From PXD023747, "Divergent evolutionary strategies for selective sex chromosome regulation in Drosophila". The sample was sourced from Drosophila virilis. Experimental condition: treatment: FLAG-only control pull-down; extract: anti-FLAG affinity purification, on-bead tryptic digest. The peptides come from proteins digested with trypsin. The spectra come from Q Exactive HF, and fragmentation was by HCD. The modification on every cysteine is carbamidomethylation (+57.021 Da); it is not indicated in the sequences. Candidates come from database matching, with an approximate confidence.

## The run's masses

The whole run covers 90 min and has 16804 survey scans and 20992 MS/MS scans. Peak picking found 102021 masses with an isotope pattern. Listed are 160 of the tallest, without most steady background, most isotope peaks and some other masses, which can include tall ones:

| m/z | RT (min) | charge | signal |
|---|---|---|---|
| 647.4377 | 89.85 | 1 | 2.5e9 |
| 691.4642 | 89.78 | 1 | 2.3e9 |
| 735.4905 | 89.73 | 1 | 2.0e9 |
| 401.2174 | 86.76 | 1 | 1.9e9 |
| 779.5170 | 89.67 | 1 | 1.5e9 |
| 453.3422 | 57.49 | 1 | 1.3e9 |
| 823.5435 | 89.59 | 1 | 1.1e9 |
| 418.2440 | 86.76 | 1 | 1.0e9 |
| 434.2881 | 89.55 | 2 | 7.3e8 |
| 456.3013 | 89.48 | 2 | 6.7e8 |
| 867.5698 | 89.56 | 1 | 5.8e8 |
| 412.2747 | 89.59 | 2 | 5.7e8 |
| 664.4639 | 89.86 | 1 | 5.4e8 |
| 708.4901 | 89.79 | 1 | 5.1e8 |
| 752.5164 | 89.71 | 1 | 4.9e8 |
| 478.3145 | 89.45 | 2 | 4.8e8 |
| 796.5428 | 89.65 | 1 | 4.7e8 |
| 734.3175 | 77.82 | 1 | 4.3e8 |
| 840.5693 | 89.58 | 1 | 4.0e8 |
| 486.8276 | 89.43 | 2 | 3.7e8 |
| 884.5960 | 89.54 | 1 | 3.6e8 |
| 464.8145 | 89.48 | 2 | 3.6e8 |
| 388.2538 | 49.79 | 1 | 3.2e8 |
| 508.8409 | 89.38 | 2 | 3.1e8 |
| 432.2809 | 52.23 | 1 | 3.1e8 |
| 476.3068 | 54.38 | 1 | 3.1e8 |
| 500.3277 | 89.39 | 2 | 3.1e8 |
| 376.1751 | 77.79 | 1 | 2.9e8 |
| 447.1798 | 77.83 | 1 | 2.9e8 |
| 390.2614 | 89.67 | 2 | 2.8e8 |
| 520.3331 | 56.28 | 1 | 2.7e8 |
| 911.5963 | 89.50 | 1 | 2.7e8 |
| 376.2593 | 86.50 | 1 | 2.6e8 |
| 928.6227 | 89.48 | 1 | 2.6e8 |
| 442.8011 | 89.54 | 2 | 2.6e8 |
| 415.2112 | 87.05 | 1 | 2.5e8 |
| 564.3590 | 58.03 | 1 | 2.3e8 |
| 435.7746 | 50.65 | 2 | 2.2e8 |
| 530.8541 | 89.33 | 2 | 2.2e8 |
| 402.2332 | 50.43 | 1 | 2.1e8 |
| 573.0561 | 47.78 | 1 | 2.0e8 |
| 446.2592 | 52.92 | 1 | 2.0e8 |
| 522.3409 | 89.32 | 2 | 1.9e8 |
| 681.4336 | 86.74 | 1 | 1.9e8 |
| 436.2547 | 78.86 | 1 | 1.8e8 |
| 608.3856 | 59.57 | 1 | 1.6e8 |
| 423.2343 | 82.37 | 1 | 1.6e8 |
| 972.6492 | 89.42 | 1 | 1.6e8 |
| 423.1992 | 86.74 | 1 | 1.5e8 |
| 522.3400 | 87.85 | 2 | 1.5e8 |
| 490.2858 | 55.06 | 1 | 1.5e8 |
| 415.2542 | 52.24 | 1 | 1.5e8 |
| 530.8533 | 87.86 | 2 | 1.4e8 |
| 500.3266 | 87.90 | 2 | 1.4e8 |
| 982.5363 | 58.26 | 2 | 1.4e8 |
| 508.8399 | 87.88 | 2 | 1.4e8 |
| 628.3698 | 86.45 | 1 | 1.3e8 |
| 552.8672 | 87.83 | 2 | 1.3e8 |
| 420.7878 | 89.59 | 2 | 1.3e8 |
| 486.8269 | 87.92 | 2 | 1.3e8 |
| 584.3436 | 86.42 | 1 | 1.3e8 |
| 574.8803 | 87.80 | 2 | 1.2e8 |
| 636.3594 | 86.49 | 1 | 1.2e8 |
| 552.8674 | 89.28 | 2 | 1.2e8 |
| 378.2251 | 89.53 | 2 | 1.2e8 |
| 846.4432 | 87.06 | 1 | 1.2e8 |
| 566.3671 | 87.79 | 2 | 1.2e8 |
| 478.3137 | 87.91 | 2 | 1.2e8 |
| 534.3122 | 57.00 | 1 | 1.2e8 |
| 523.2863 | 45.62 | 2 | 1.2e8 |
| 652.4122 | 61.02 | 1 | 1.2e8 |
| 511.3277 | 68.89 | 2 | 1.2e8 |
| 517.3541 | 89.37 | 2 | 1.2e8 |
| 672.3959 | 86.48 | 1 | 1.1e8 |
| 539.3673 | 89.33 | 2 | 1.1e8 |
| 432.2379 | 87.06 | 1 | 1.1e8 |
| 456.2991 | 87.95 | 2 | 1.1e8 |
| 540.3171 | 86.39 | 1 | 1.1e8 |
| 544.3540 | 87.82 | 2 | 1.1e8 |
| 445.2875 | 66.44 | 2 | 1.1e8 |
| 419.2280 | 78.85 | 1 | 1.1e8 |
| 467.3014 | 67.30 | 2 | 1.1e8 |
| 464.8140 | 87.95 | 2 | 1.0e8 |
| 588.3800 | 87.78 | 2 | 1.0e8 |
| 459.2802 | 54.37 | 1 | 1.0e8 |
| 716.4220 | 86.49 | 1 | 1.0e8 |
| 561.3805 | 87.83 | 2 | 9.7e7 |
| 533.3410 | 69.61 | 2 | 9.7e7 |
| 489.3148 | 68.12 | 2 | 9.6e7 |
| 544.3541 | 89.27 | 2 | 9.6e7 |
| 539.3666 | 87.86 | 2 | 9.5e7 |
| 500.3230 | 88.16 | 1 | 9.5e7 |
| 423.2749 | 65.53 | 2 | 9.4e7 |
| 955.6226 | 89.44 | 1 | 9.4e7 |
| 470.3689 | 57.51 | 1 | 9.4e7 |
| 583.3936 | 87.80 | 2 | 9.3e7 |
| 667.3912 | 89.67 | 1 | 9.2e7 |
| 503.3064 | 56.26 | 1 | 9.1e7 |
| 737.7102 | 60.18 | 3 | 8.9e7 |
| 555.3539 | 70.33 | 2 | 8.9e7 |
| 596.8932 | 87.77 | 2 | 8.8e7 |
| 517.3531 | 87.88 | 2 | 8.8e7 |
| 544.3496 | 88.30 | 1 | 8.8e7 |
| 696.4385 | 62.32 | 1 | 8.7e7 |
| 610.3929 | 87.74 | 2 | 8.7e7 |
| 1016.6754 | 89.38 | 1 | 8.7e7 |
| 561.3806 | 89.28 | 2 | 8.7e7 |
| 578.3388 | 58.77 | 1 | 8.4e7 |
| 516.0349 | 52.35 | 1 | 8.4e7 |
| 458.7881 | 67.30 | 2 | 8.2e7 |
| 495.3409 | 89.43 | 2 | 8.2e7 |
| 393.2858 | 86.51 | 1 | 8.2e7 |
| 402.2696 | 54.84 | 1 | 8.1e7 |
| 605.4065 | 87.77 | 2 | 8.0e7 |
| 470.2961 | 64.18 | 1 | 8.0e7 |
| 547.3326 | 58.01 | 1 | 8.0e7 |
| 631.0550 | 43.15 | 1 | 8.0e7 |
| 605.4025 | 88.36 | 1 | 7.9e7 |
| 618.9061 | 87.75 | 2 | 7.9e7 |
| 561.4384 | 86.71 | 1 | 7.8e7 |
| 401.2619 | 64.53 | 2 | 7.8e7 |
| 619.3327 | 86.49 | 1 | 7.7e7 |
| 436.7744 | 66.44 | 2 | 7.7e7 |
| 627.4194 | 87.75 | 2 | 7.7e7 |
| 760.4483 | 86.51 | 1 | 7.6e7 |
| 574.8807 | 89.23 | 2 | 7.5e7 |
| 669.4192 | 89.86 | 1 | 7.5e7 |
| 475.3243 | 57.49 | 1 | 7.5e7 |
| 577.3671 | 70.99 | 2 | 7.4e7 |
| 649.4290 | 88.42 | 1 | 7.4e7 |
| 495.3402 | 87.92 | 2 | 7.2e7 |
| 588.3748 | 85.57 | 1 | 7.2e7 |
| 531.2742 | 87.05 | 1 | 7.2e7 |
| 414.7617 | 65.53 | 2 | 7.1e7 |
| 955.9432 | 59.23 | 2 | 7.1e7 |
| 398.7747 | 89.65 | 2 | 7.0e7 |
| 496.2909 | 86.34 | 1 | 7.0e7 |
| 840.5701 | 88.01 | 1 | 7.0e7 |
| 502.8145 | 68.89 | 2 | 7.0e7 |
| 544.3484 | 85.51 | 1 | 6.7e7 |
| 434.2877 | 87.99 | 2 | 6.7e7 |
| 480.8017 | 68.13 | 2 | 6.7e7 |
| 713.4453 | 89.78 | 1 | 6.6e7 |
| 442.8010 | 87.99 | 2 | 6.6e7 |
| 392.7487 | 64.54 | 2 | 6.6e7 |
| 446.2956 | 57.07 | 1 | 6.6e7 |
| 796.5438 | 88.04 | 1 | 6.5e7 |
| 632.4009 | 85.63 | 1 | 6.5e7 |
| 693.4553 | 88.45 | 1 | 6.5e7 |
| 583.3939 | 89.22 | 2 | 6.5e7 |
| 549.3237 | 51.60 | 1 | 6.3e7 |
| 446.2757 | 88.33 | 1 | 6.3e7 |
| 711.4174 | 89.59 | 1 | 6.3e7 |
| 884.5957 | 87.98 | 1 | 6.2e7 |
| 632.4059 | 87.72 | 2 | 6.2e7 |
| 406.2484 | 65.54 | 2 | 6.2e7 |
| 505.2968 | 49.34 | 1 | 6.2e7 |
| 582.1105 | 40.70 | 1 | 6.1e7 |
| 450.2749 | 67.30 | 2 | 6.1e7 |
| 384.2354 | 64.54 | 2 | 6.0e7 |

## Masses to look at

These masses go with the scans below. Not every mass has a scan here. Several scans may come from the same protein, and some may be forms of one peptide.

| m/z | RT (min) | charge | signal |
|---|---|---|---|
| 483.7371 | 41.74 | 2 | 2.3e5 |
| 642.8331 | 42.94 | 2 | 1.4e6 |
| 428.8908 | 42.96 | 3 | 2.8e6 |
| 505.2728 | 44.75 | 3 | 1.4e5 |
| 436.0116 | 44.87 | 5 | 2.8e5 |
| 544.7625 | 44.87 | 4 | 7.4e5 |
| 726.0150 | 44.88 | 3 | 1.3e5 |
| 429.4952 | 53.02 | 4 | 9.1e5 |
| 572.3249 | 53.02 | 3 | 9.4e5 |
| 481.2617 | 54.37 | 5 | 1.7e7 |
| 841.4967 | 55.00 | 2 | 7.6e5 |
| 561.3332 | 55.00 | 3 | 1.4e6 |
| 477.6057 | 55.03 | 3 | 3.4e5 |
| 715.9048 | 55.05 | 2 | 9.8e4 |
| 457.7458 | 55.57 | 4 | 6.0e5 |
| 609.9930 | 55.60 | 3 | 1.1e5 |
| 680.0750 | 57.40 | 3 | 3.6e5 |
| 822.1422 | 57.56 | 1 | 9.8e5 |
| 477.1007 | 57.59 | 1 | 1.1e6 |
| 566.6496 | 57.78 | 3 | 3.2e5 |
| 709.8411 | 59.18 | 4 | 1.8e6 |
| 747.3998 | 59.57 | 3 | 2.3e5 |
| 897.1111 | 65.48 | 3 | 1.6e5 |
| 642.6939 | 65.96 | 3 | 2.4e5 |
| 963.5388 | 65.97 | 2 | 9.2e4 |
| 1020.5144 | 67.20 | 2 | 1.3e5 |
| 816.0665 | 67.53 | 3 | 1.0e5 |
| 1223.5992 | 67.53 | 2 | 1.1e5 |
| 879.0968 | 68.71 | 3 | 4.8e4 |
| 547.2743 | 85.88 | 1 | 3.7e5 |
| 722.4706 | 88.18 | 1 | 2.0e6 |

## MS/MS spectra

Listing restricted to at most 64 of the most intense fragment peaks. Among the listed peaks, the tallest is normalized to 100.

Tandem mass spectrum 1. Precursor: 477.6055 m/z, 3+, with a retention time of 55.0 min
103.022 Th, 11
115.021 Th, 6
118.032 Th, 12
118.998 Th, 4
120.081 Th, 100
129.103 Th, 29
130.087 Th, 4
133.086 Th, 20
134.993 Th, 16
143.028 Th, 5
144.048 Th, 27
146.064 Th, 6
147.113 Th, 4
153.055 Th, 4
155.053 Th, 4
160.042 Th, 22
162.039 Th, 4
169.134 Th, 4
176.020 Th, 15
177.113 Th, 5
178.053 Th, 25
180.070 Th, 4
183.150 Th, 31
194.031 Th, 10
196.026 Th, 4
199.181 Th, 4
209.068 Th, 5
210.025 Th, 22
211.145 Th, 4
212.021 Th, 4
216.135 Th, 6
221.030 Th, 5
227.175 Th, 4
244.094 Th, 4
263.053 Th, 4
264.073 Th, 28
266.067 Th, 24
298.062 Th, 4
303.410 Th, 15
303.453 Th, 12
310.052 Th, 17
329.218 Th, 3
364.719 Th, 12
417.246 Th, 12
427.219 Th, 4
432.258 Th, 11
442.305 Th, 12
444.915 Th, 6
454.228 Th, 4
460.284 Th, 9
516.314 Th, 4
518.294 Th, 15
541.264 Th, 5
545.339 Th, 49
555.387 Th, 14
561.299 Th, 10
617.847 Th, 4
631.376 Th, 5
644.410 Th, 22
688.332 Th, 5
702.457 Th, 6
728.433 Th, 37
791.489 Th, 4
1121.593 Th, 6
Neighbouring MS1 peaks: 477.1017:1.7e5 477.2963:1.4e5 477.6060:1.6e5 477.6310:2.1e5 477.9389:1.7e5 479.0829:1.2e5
First choice: VPITDNFVIERK (0.99)
From: Large ribosomal subunit protein uL30 (Dvir\GJ17944, B4M9C2)
Peaks accounted for: 147.113 y1; 432.258 y3; 545.339 y4; 644.410 y5; 791.489 y6; 1121.593 y9; 561.299 y9^2; 617.847 y10^2; 129.103 y1-H2O; 130.087 y1-NH3; 169.134 a2; 427.219 int. PITD; 541.264 int. PITDN; 688.332 int. PITDNF; 120.081 imm F

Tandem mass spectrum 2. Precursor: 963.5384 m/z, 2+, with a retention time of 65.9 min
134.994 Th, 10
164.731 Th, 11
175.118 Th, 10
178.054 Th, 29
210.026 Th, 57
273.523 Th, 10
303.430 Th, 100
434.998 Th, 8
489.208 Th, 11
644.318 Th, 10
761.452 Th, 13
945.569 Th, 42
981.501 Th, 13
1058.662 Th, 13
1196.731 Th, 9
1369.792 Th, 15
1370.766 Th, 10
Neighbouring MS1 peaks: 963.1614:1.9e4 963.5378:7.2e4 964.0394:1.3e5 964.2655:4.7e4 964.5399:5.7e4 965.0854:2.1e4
First choice: LADSGLSSHILASSVSLLR (0.90)
From: SWI/SNF Subunit INI1 DNA binding domain-containing protein (Dvir\GJ22699, B4LZC1)
Peaks accounted for: 175.118 y1; 761.452 y7; 945.569 y9; 1058.662 y10; 1369.792 y13; 644.318 b7; 981.501 b10

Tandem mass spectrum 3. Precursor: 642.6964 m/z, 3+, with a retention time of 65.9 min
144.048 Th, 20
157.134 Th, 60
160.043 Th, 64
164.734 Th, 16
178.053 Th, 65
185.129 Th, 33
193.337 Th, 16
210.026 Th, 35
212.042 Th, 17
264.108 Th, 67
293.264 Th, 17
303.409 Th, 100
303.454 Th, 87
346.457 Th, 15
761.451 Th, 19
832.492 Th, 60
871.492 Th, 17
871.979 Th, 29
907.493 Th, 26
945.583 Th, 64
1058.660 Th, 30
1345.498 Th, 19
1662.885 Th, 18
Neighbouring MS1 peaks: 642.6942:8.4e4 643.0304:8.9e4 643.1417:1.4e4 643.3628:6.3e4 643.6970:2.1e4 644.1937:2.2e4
The same neutral mass as scan 2, in a different charge state and at about the same time. The peaks in common include scan 2's y7, y9 and y10.
First choice: LADSGLSSHILASSVSLLR (0.90)
From: SWI/SNF Subunit INI1 DNA binding domain-containing protein (Dvir\GJ22699, B4LZC1)
Peaks accounted for: 761.451 y7; 832.492 y8; 945.583 y9; 1058.660 y10; 871.492 y17^2; 185.129 b2; 157.134 a2

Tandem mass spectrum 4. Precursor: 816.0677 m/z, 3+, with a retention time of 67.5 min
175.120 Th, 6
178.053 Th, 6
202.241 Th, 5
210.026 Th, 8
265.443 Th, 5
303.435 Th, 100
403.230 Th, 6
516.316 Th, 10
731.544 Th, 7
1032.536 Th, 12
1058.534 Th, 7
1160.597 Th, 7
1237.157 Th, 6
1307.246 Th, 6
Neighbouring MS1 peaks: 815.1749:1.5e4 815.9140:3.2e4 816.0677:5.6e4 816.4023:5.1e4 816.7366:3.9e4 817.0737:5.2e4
First choice: IATLEEELEEEQSNSEVLLDR (0.90)
From: Uncharacterized protein, isoform D (Dvir\GJ22258, B4LL10)
Peaks accounted for: 175.120 y1; 403.230 y3; 516.316 y4; 1032.536 y9; 1160.597 y10

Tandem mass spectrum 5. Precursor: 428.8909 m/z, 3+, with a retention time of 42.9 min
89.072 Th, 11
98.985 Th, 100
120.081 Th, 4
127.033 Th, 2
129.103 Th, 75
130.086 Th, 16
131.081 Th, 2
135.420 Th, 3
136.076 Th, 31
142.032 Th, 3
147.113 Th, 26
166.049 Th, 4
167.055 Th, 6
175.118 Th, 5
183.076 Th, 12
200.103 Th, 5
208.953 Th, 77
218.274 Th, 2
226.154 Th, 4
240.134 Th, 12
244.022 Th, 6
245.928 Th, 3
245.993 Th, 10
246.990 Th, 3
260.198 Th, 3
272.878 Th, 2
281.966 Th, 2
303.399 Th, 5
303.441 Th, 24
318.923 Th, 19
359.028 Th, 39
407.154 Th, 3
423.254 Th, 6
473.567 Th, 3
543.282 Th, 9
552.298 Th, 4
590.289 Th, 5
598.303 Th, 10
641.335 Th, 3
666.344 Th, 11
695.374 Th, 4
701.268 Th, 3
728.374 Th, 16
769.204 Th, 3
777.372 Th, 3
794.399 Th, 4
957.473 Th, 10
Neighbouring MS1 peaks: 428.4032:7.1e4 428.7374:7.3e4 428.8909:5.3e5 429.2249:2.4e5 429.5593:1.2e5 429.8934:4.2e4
First choice: AQKYQNEYIK (0.99)
From: Large ribosomal subunit protein uL30 (Dvir\GJ17944, B4M9C2)
Peaks accounted for: 147.113 y1; 260.198 y2; 423.254 y3; 552.298 y4; 666.344 y5; 794.399 y6; 957.473 y7; 543.282 y8^2; 200.103 b2; 129.103 y1-H2O; 130.086 y1-NH3; 777.372 y6-NH3; 598.303 y9-H2O^2; 183.076 b2-NH3; 407.154 int. NEY; 136.076 imm Y

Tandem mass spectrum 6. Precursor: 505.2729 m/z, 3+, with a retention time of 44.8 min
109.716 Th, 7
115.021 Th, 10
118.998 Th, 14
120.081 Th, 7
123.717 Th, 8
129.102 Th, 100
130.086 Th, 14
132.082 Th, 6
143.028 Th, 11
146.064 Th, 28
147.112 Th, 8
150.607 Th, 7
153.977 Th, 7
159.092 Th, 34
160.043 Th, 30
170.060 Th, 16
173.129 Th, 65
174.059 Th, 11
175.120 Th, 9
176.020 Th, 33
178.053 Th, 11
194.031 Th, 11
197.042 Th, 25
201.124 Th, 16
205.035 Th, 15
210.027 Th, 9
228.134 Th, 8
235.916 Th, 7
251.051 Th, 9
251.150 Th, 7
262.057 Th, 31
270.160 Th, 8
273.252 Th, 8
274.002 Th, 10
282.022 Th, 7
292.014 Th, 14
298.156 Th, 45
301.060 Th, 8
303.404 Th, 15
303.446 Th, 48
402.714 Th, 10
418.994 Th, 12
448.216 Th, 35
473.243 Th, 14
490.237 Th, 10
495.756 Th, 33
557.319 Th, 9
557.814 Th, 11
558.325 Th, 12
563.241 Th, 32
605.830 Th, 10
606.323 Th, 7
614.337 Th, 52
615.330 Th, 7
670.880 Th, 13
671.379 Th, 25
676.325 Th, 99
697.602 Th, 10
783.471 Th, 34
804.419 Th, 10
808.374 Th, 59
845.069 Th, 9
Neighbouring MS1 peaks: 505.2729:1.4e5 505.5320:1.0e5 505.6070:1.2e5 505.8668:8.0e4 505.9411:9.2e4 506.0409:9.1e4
First choice: (ac)-MLNSDKPKPTAAAK (0.90)
From: PUM-HD domain-containing protein (Dvir\GJ15324, B4MCX2)
Peaks accounted for: 147.112 y1; 558.325 y6; 783.471 y8; 557.319 y11^2; 614.337 y12^2; 670.880 y13^2; 174.059 b1; 129.102 y1-H2O; 130.086 y1-NH3; 201.124 y2-NH3; 605.830 y12-NH3^2; 146.064 a1

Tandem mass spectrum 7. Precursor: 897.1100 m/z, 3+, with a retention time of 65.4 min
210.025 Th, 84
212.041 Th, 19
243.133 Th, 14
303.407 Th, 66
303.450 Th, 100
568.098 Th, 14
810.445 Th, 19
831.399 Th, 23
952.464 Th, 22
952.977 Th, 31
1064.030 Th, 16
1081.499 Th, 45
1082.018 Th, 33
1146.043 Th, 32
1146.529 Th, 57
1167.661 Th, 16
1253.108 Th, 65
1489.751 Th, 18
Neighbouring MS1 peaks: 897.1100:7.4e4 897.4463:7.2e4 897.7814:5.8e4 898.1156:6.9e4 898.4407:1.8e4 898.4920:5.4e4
First choice: IATLEEELEEEQSNSEVLLDRSR (0.60)
From: Uncharacterized protein, isoform D (Dvir\GJ22258, B4LL10), if the peptide is right
Peaks accounted for: 831.399 y14^2; 952.464 y16^2; 1081.499 y18^2; 1146.043 y19^2; 1253.108 y21^2

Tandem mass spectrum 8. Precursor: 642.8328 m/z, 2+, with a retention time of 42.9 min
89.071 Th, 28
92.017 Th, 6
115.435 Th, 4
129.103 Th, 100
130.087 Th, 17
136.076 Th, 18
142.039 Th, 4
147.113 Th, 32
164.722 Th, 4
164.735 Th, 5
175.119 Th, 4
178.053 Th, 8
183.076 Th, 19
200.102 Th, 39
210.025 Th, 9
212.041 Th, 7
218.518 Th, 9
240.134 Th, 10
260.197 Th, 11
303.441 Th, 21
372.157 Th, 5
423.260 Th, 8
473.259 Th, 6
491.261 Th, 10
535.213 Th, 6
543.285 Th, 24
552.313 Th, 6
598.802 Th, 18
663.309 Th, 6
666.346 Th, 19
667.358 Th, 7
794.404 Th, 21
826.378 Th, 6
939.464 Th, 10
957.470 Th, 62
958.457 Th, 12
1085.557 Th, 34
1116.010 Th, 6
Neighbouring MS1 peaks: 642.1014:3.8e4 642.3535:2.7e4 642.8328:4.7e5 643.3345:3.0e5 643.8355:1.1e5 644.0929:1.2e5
The same neutral mass as scan 5, in a different charge state and at about the same time. Shared peaks include that scan's b2, y1, y2, y3, y5, y6, y7 and y8^2.
First choice: AQKYQNEYIK (0.99)
From: Large ribosomal subunit protein uL30 (Dvir\GJ17944, B4M9C2)
Peaks accounted for: 147.113 y1; 260.197 y2; 423.260 y3; 666.346 y5; 794.404 y6; 957.470 y7; 1085.557 y8; 543.285 y8^2; 200.102 b2; 491.261 b4; 129.103 y1-H2O; 130.087 y1-NH3; 939.464 y7-H2O; 598.802 y9-NH3^2; 183.076 b2-NH3; 535.213 int. YQNE; 136.076 imm Y

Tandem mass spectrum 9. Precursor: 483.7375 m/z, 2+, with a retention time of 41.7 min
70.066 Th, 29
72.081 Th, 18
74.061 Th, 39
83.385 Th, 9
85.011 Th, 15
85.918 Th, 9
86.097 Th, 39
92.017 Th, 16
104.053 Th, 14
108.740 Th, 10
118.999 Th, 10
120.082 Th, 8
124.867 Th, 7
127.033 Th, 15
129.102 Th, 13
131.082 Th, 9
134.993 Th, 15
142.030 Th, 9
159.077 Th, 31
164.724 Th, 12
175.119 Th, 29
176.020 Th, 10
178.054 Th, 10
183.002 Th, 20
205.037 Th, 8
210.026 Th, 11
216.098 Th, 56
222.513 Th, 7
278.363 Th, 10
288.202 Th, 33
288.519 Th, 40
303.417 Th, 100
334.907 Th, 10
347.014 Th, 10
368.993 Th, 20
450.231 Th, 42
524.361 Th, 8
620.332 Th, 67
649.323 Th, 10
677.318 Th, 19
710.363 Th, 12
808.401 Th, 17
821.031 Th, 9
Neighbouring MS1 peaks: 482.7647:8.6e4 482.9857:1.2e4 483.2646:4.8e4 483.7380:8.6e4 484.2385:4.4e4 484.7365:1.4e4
First choice: TGGMGLSSTR (0.98)
From: Uncharacterized protein, isoform D (Dvir\GJ22258, B4LL10)
Peaks accounted for: 175.119 y1; 450.231 y4; 620.332 y6; 808.401 y8; 159.077 b2; 216.098 b3; 74.061 a1; 131.082 a2; 86.097 imm L/I; 104.053 imm M

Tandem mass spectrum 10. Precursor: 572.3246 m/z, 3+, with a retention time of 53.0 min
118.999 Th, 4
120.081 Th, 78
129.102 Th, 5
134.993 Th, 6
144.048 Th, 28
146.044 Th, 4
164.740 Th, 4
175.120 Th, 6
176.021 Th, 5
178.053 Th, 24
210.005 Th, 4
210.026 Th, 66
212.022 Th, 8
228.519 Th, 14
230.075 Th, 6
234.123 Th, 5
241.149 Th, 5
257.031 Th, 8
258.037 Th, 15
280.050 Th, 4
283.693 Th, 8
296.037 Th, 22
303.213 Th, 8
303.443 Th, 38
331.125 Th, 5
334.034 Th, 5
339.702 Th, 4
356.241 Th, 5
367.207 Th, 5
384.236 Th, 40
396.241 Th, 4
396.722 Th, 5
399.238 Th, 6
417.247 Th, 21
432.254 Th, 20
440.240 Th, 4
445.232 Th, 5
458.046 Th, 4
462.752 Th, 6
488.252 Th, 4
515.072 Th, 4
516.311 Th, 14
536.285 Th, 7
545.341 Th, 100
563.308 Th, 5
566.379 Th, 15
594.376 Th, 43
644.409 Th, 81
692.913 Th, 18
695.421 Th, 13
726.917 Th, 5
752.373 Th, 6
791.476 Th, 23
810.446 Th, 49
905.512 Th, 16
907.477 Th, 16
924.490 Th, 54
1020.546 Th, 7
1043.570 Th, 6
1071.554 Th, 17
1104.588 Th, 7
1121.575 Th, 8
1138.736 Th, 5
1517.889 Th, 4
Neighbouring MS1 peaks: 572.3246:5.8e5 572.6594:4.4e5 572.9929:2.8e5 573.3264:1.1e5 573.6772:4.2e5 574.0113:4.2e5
Relative to scan 1, the neutral mass is about 284.16 Da heavier. Recurring here: that scan's y3, y4, y5 and y6.
First choice: QRVPITDNFVIERK (0.95)
From: Large ribosomal subunit protein uL30 (Dvir\GJ17944, B4M9C2)
Peaks accounted for: 303.213 y2; 432.254 y3; 545.341 y4; 644.409 y5; 791.476 y6; 396.241 y6^2; 905.512 y7; 1020.546 y8; 384.236 b3; 241.149 b4^2; 594.376 b5; 695.421 b6; 810.446 b7; 924.490 b8; 462.752 b8^2; 1071.554 b9; 536.285 b9^2; 129.102 y1-H2O; 367.207 b3-NH3; 339.702 b6-NH3^2; 396.722 b7-H2O^2; 356.241 a3; 566.379 a5; 1043.570 a9; 230.075 int. DN; 331.125 int. TDN; 399.238 int. IER; 120.081 imm F

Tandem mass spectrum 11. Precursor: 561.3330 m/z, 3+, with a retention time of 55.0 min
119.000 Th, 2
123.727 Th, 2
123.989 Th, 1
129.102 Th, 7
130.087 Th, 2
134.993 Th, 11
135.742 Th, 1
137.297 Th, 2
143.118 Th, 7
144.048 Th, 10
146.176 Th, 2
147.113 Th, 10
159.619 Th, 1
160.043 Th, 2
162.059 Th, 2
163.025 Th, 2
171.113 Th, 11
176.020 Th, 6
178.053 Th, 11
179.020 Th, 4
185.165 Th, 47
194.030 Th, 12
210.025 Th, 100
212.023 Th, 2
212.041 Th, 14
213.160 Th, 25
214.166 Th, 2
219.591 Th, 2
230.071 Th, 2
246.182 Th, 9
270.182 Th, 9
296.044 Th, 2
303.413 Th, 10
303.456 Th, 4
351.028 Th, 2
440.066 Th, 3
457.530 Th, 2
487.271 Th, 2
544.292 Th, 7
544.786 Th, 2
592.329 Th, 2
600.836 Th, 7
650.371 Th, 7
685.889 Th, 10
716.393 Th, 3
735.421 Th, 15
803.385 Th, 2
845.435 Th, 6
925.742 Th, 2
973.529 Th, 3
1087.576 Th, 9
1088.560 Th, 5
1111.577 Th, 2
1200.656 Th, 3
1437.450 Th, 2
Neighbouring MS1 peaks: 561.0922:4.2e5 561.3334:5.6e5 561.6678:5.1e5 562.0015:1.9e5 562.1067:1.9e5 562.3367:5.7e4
First choice: VIVAVLNKENENIVK (0.99)
From: Nucleoplasmin-like domain-containing protein (Dvir\GJ19050, B4M2Z2)
Peaks accounted for: 147.113 y1; 246.182 y2; 716.393 y6; 845.435 y7; 973.529 y8; 487.271 y8^2; 1087.576 y9; 544.292 y9^2; 1200.656 y10; 600.836 y10^2; 650.371 y11^2; 685.889 y12^2; 735.421 y13^2; 213.160 b2; 129.102 y1-H2O; 130.087 y1-NH3; 592.329 y10-NH3^2; 185.165 a2; 270.182 int. VAV; 214.166 b2+i

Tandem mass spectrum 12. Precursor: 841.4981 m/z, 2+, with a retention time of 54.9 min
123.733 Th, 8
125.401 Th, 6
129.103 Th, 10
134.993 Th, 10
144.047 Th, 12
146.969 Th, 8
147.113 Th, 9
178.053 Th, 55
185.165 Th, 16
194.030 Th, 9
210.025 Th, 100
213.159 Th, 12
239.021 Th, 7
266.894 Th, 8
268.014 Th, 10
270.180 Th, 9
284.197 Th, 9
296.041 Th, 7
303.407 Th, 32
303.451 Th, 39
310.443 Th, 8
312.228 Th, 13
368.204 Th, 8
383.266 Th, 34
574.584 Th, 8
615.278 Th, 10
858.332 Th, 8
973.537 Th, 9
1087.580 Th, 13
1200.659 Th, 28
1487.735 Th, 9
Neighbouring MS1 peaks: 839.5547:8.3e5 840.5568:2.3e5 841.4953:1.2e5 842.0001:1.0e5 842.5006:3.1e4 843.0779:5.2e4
Same neutral mass as scan 11, at another charge and at about the same time. Recurring here: scan 11's b2, y1, y8, y9 and y10.
First choice: VIVAVLNKENENIVK (0.99)
From: Nucleoplasmin-like domain-containing protein (Dvir\GJ19050, B4M2Z2)
Peaks accounted for: 147.113 y1; 973.537 y8; 1087.580 y9; 1200.659 y10; 213.159 b2; 312.228 b3; 383.266 b4; 129.103 y1-H2O; 185.165 a2; 270.180 int. VAV; 284.197 int. IVA

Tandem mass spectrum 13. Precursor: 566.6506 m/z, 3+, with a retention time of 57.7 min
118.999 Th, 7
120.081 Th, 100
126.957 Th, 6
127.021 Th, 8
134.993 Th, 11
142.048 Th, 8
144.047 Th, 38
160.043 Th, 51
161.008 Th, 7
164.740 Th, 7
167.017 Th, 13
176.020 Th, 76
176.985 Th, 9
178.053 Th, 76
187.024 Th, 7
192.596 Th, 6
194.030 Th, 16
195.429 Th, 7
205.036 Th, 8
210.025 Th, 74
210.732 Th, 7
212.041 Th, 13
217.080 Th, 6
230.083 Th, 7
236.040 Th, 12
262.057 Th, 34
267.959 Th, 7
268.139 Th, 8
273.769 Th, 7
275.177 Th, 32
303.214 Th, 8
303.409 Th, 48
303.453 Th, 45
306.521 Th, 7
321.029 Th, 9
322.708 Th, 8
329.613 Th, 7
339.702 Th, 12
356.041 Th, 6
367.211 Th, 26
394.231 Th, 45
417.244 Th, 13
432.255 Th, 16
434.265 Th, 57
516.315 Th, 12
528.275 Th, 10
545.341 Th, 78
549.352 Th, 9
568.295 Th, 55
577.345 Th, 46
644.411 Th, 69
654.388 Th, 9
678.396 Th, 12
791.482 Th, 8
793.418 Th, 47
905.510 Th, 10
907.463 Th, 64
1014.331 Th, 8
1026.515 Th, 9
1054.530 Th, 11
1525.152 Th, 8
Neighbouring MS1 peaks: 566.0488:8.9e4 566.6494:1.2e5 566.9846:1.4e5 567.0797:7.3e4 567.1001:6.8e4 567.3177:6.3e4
Relative to scan 10, this peptide measures about 17.02 Da lighter. Recurring here: that scan's y2, y3, y4, y5, y6 and y7. Moved by the same mass: that scan's b3 to 367.211, b5 to 577.345, b6 to 678.396, b7 to 793.418, b8 to 907.463.
First choice: (pyro)-QRVPITDNFVIERK (0.99)
From: Large ribosomal subunit protein uL30 (Dvir\GJ17944, B4M9C2)
Peaks accounted for: 303.214 y2; 432.255 y3; 545.341 y4; 644.411 y5; 322.708 y5^2; 791.482 y6; 905.510 y7; 268.139 b2; 367.211 b3; 577.345 b5; 678.396 b6; 339.702 b6^2; 793.418 b7; 907.463 b8; 1054.530 b9; 568.295 b10-H2O^2; 549.352 a5; 217.080 int. TD; 120.081 imm F

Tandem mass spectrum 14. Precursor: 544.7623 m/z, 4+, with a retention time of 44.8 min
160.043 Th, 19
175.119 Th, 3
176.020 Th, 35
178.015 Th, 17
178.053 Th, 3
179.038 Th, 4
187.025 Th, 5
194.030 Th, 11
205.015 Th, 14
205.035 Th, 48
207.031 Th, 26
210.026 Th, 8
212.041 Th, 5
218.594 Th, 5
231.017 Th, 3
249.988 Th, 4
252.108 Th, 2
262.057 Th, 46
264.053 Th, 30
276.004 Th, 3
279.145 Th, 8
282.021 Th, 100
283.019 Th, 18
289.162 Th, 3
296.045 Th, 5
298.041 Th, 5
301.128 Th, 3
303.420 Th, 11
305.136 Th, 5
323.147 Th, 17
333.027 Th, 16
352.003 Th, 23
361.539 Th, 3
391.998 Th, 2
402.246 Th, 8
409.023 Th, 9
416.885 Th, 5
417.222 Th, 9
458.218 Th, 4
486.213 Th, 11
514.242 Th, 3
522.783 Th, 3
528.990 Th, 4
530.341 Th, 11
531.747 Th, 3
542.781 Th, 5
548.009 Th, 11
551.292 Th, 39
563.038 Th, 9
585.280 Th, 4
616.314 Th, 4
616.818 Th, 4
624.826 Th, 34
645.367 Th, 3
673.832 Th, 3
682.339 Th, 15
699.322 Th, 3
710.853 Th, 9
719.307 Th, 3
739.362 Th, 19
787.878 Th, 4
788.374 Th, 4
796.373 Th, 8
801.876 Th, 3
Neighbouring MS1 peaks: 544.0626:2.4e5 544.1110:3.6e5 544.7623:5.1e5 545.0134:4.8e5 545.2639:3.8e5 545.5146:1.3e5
First choice: ANHYVNGGDFGNREDKINR (0.99)
From: Large ribosomal subunit protein uL30 (Dvir\GJ17944, B4M9C2)
Peaks accounted for: 175.119 y1; 289.162 y2; 402.246 y3; 530.341 y4; 645.367 y5; 522.783 y8^2; 551.292 y9^2; 624.826 y10^2; 416.885 y10^3; 682.339 y11^2; 710.853 y12^2; 739.362 y13^2; 323.147 b3; 486.213 b4; 585.280 b5; 699.322 b6; 542.781 y9-NH3^2; 616.314 y10-NH3^2; 673.832 y11-NH3^2; 787.878 y14-NH3^2; 305.136 b3-H2O; 458.218 a4; 514.242 int. NHYV; 616.818 y10-NH3^2+i; 788.374 y14-NH3^2+i

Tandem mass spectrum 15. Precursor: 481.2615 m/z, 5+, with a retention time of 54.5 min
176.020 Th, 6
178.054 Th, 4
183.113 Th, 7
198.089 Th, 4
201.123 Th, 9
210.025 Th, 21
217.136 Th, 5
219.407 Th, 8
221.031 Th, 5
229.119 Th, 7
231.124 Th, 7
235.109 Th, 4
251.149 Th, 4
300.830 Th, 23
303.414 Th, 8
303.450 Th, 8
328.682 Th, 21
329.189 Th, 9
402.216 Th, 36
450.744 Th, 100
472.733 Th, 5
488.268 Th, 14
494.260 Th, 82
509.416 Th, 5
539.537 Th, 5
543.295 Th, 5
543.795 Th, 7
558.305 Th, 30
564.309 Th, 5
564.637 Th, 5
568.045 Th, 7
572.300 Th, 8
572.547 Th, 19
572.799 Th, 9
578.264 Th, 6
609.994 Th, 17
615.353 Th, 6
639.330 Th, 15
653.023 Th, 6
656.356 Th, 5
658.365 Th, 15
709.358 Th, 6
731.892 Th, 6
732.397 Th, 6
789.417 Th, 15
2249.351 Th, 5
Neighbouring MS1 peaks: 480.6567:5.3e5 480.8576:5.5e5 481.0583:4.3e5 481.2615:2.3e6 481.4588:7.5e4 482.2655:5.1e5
First choice: LDSQKHIDFSLKSPFGGGRPGR as its M+3 isotope (0.99)
From: Small ribosomal subunit protein uS4 (Dvir\GJ13353, B4LI64)
Peaks accounted for: 329.189 y3; 656.356 y7; 328.682 y7^2; 402.216 y8^2; 450.744 y9^2; 300.830 y9^3; 494.260 y10^2; 558.305 y11^2; 658.365 y13^2; 731.892 y14^2; 488.268 y14^3; 789.417 y15^2; 564.309 y16^3; 609.994 y17^3; 229.119 b2; 572.300 b5; 709.358 b6; 639.330 y7-NH3; 201.123 a2; 235.109 int. FS; 251.149 int. HI; 732.397 y14^2+i

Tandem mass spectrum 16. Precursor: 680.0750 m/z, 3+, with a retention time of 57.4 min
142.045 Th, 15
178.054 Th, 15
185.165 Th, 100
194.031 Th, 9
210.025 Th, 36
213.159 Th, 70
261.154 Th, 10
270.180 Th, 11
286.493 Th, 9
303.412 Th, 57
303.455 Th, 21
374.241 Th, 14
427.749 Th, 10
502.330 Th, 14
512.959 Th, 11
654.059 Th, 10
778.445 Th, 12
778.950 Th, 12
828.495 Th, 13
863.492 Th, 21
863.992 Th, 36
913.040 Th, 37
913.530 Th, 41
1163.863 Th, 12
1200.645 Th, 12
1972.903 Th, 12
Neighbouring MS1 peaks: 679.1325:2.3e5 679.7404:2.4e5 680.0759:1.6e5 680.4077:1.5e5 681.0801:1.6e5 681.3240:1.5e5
First choice: VIVAVLNKENENIVKLGGK as its M+1 isotope (0.90)
From: Nucleoplasmin-like domain-containing protein (Dvir\GJ19050, B4M2Z2)
Peaks accounted for: 261.154 y3; 374.241 y4; 502.330 y5; 1200.645 y11; 778.445 y14^2; 863.492 y16^2; 913.040 y17^2; 213.159 b2; 185.165 a2; 270.180 int. VAV; 778.950 y14^2+i; 863.992 y16^2+i

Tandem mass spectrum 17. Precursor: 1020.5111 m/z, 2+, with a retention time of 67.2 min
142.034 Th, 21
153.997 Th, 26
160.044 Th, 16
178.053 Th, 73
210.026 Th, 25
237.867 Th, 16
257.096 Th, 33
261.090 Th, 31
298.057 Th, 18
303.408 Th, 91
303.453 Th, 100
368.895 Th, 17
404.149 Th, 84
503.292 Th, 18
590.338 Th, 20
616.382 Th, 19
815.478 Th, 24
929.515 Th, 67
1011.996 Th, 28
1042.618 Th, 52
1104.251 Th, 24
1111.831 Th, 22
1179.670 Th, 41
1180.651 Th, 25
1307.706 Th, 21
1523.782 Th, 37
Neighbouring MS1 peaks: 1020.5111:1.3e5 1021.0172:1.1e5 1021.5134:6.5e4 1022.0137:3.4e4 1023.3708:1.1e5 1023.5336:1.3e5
First choice: (ac)-TMELSEQHLNQALSQLR (0.99)
From: Gag (gag, O76325)
Peaks accounted for: 503.292 y4; 616.382 y5; 815.478 y7; 929.515 y8; 1042.618 y9; 1179.670 y10; 590.338 y10^2; 1307.706 y11; 1523.782 y13; 404.149 b3; 257.096 b2-H2O; 1011.996 p-NH3^2; 261.090 int. ME

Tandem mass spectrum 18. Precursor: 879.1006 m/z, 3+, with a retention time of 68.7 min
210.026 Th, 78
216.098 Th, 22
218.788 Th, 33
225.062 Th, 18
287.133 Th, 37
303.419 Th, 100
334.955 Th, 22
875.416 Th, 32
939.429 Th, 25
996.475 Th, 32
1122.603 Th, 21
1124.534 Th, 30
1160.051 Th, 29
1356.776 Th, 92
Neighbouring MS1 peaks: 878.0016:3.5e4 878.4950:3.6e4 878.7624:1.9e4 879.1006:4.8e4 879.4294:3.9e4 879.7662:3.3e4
First choice: TTLAEQLQAEIELCAEAEESRSR as its M+1 isotope (0.60)
From: Uncharacterized protein, isoform D (Dvir\GJ22258, B4LL10), if the peptide is right
Peaks accounted for: 875.416 y15^2; 939.429 y16^2; 1124.534 y19^2; 1160.051 y20^2

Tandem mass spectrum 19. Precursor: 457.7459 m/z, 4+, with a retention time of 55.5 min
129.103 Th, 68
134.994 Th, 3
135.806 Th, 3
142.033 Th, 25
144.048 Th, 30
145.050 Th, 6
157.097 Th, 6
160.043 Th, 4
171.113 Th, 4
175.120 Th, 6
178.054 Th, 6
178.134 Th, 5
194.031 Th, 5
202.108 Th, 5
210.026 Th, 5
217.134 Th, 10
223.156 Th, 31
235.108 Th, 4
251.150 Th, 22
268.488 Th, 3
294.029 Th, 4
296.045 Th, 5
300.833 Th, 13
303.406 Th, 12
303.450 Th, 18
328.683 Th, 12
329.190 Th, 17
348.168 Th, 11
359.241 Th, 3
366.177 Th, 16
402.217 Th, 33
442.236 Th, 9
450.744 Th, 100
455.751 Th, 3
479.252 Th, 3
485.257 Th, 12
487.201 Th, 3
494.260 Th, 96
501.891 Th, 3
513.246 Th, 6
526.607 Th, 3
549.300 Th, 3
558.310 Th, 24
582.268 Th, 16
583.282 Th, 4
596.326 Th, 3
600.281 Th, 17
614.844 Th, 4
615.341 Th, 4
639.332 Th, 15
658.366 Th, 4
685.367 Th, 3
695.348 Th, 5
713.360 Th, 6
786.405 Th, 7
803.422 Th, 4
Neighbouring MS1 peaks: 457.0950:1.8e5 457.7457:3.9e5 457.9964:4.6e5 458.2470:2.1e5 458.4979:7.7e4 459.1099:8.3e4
First choice: HIDFSLKSPFGGGRPGR (0.99)
From: Small ribosomal subunit protein uS4 (Dvir\GJ13353, B4LI64)
Peaks accounted for: 175.120 y1; 329.190 y3; 328.683 y7^2; 803.422 y8; 402.217 y8^2; 450.744 y9^2; 300.833 y9^3; 494.260 y10^2; 558.310 y11^2; 614.844 y12^2; 658.366 y13^2; 526.607 y15^3; 251.150 b2; 366.177 b3; 513.246 b4; 600.281 b5; 713.360 b6; 639.332 y7-NH3; 786.405 y8-NH3; 442.236 y9-NH3^2; 485.257 y10-H2O^2; 549.300 y11-H2O^2; 348.168 b3-H2O; 582.268 b5-H2O; 695.348 b6-H2O; 455.751 b8-H2O^2; 223.156 a2; 685.367 a6; 235.108 int. FS; 615.341 y12^2+i

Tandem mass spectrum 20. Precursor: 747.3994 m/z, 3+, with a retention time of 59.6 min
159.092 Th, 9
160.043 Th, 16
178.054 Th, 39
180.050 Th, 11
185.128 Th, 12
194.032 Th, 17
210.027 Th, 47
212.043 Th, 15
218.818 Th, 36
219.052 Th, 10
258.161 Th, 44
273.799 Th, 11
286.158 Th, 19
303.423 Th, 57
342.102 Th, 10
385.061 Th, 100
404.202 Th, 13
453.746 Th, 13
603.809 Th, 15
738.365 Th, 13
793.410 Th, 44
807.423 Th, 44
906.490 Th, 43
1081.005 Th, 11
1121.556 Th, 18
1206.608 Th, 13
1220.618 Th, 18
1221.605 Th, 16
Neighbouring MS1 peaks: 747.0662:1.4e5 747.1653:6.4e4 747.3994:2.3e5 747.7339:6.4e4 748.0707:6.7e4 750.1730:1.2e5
First choice: ALIEEHELGEVLLSEKSSGAK as its M+1 isotope (0.90)
From: PUM-HD domain-containing protein (Dvir\GJ15324, B4MCX2)
Peaks accounted for: 793.410 y8; 906.490 y9; 453.746 y9^2; 185.128 b2; 1121.556 b10; 1220.618 b11

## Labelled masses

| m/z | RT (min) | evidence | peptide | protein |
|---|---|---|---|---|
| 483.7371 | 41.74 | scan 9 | TGGMGLSSTR | Uncharacterized protein, isoform D (B4LL10) |
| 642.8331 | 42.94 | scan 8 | AQKYQNEYIK | Large ribosomal subunit protein uL30 (B4M9C2) |
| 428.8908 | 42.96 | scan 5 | AQKYQNEYIK | Large ribosomal subunit protein uL30 (B4M9C2) |
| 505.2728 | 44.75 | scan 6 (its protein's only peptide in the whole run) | (ac)-MLNSDKPKPTAAAK | PUM-HD domain-containing protein (B4MCX2) (rests on one peptide) |
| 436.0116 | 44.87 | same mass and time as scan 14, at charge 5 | ANHYVNGGDFGNREDKINR | Large ribosomal subunit protein uL30 (B4M9C2) |
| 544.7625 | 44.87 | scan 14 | ANHYVNGGDFGNREDKINR | Large ribosomal subunit protein uL30 (B4M9C2) |
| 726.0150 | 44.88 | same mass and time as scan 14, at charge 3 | ANHYVNGGDFGNREDKINR | Large ribosomal subunit protein uL30 (B4M9C2) |
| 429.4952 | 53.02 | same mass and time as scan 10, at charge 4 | QRVPITDNFVIERK | Large ribosomal subunit protein uL30 (B4M9C2) |
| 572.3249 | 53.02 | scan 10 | QRVPITDNFVIERK | Large ribosomal subunit protein uL30 (B4M9C2) |
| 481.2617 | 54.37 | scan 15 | LDSQKHIDFSLKSPFGGGRPGR as its M+3 isotope | Small ribosomal subunit protein uS4 (B4LI64) |
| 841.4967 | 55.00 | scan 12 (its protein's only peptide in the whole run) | VIVAVLNKENENIVK | Nucleoplasmin-like domain-containing protein (B4M2Z2) (rests on one peptide) |
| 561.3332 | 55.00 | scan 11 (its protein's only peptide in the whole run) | VIVAVLNKENENIVK | Nucleoplasmin-like domain-containing protein (B4M2Z2) (rests on one peptide) |
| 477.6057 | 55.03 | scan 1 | VPITDNFVIERK | Large ribosomal subunit protein uL30 (B4M9C2) |
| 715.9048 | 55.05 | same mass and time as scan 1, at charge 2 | VPITDNFVIERK | Large ribosomal subunit protein uL30 (B4M9C2) |
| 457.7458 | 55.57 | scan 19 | HIDFSLKSPFGGGRPGR | Small ribosomal subunit protein uS4 (B4LI64) |
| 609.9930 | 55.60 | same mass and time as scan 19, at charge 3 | HIDFSLKSPFGGGRPGR | Small ribosomal subunit protein uS4 (B4LI64) |
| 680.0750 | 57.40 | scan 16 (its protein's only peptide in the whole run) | VIVAVLNKENENIVKLGGK as its M+1 isotope | Nucleoplasmin-like domain-containing protein (B4M2Z2) (rests on one peptide) |
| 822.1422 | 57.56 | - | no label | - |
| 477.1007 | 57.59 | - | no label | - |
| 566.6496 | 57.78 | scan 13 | (pyro)-QRVPITDNFVIERK | Large ribosomal subunit protein uL30 (B4M9C2) |
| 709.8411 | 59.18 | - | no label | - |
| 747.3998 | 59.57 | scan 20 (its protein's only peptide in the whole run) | ALIEEHELGEVLLSEKSSGAK as its M+1 isotope | PUM-HD domain-containing protein (B4MCX2) (rests on one peptide) |
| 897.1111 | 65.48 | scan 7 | IATLEEELEEEQSNSEVLLDRSR (uncertain) | Uncharacterized protein, isoform D (B4LL10), if the peptide is right |
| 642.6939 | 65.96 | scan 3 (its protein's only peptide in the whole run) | LADSGLSSHILASSVSLLR | SWI/SNF Subunit INI1 DNA binding domain-containing protein (B4LZC1) (rests on one peptide) |
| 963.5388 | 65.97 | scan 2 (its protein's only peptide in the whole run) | LADSGLSSHILASSVSLLR | SWI/SNF Subunit INI1 DNA binding domain-containing protein (B4LZC1) (rests on one peptide) |
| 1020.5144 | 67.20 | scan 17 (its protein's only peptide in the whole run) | (ac)-TMELSEQHLNQALSQLR | gag (rests on one peptide) |
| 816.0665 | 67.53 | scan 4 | IATLEEELEEEQSNSEVLLDR | Uncharacterized protein, isoform D (B4LL10) |
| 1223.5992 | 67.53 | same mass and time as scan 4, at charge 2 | IATLEEELEEEQSNSEVLLDR | Uncharacterized protein, isoform D (B4LL10) |
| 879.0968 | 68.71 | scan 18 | TTLAEQLQAEIELCAEAEESRSR as its M+1 isotope (uncertain) | Uncharacterized protein, isoform D (B4LL10), if the peptide is right |
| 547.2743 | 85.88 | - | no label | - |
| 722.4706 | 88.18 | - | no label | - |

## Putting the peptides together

- Scans 1, 5, 8, 10, 13 and 14: 4 peptides of Large ribosomal subunit protein uL30 (Dvir\GJ17944, B4M9C2). These scans cover residues 57-66, 168-181 and 228-246 of its 252 residues.
- Scans 4 and 9: 2 peptides of Uncharacterized protein, isoform D (Dvir\GJ22258, B4LL10). These scans cover residues 1736-1756 and 1929-1938 of its 1972 residues. Scans 7 and 18 may belong here too.
- Scans 6 and 20: 2 peptides of PUM-HD domain-containing protein (Dvir\GJ15324, B4MCX2). These scans cover residues 1-14 and 644-664 of its 672 residues.
- Scans 11, 12 and 16: 2 peptides of Nucleoplasmin-like domain-containing protein (Dvir\GJ19050, B4M2Z2). These scans cover residues 191-209 of its 239 residues.
- Scans 15 and 19: 2 peptides of Small ribosomal subunit protein uS4 (Dvir\GJ13353, B4LI64). These scans cover residues 152-173 of its 195 residues.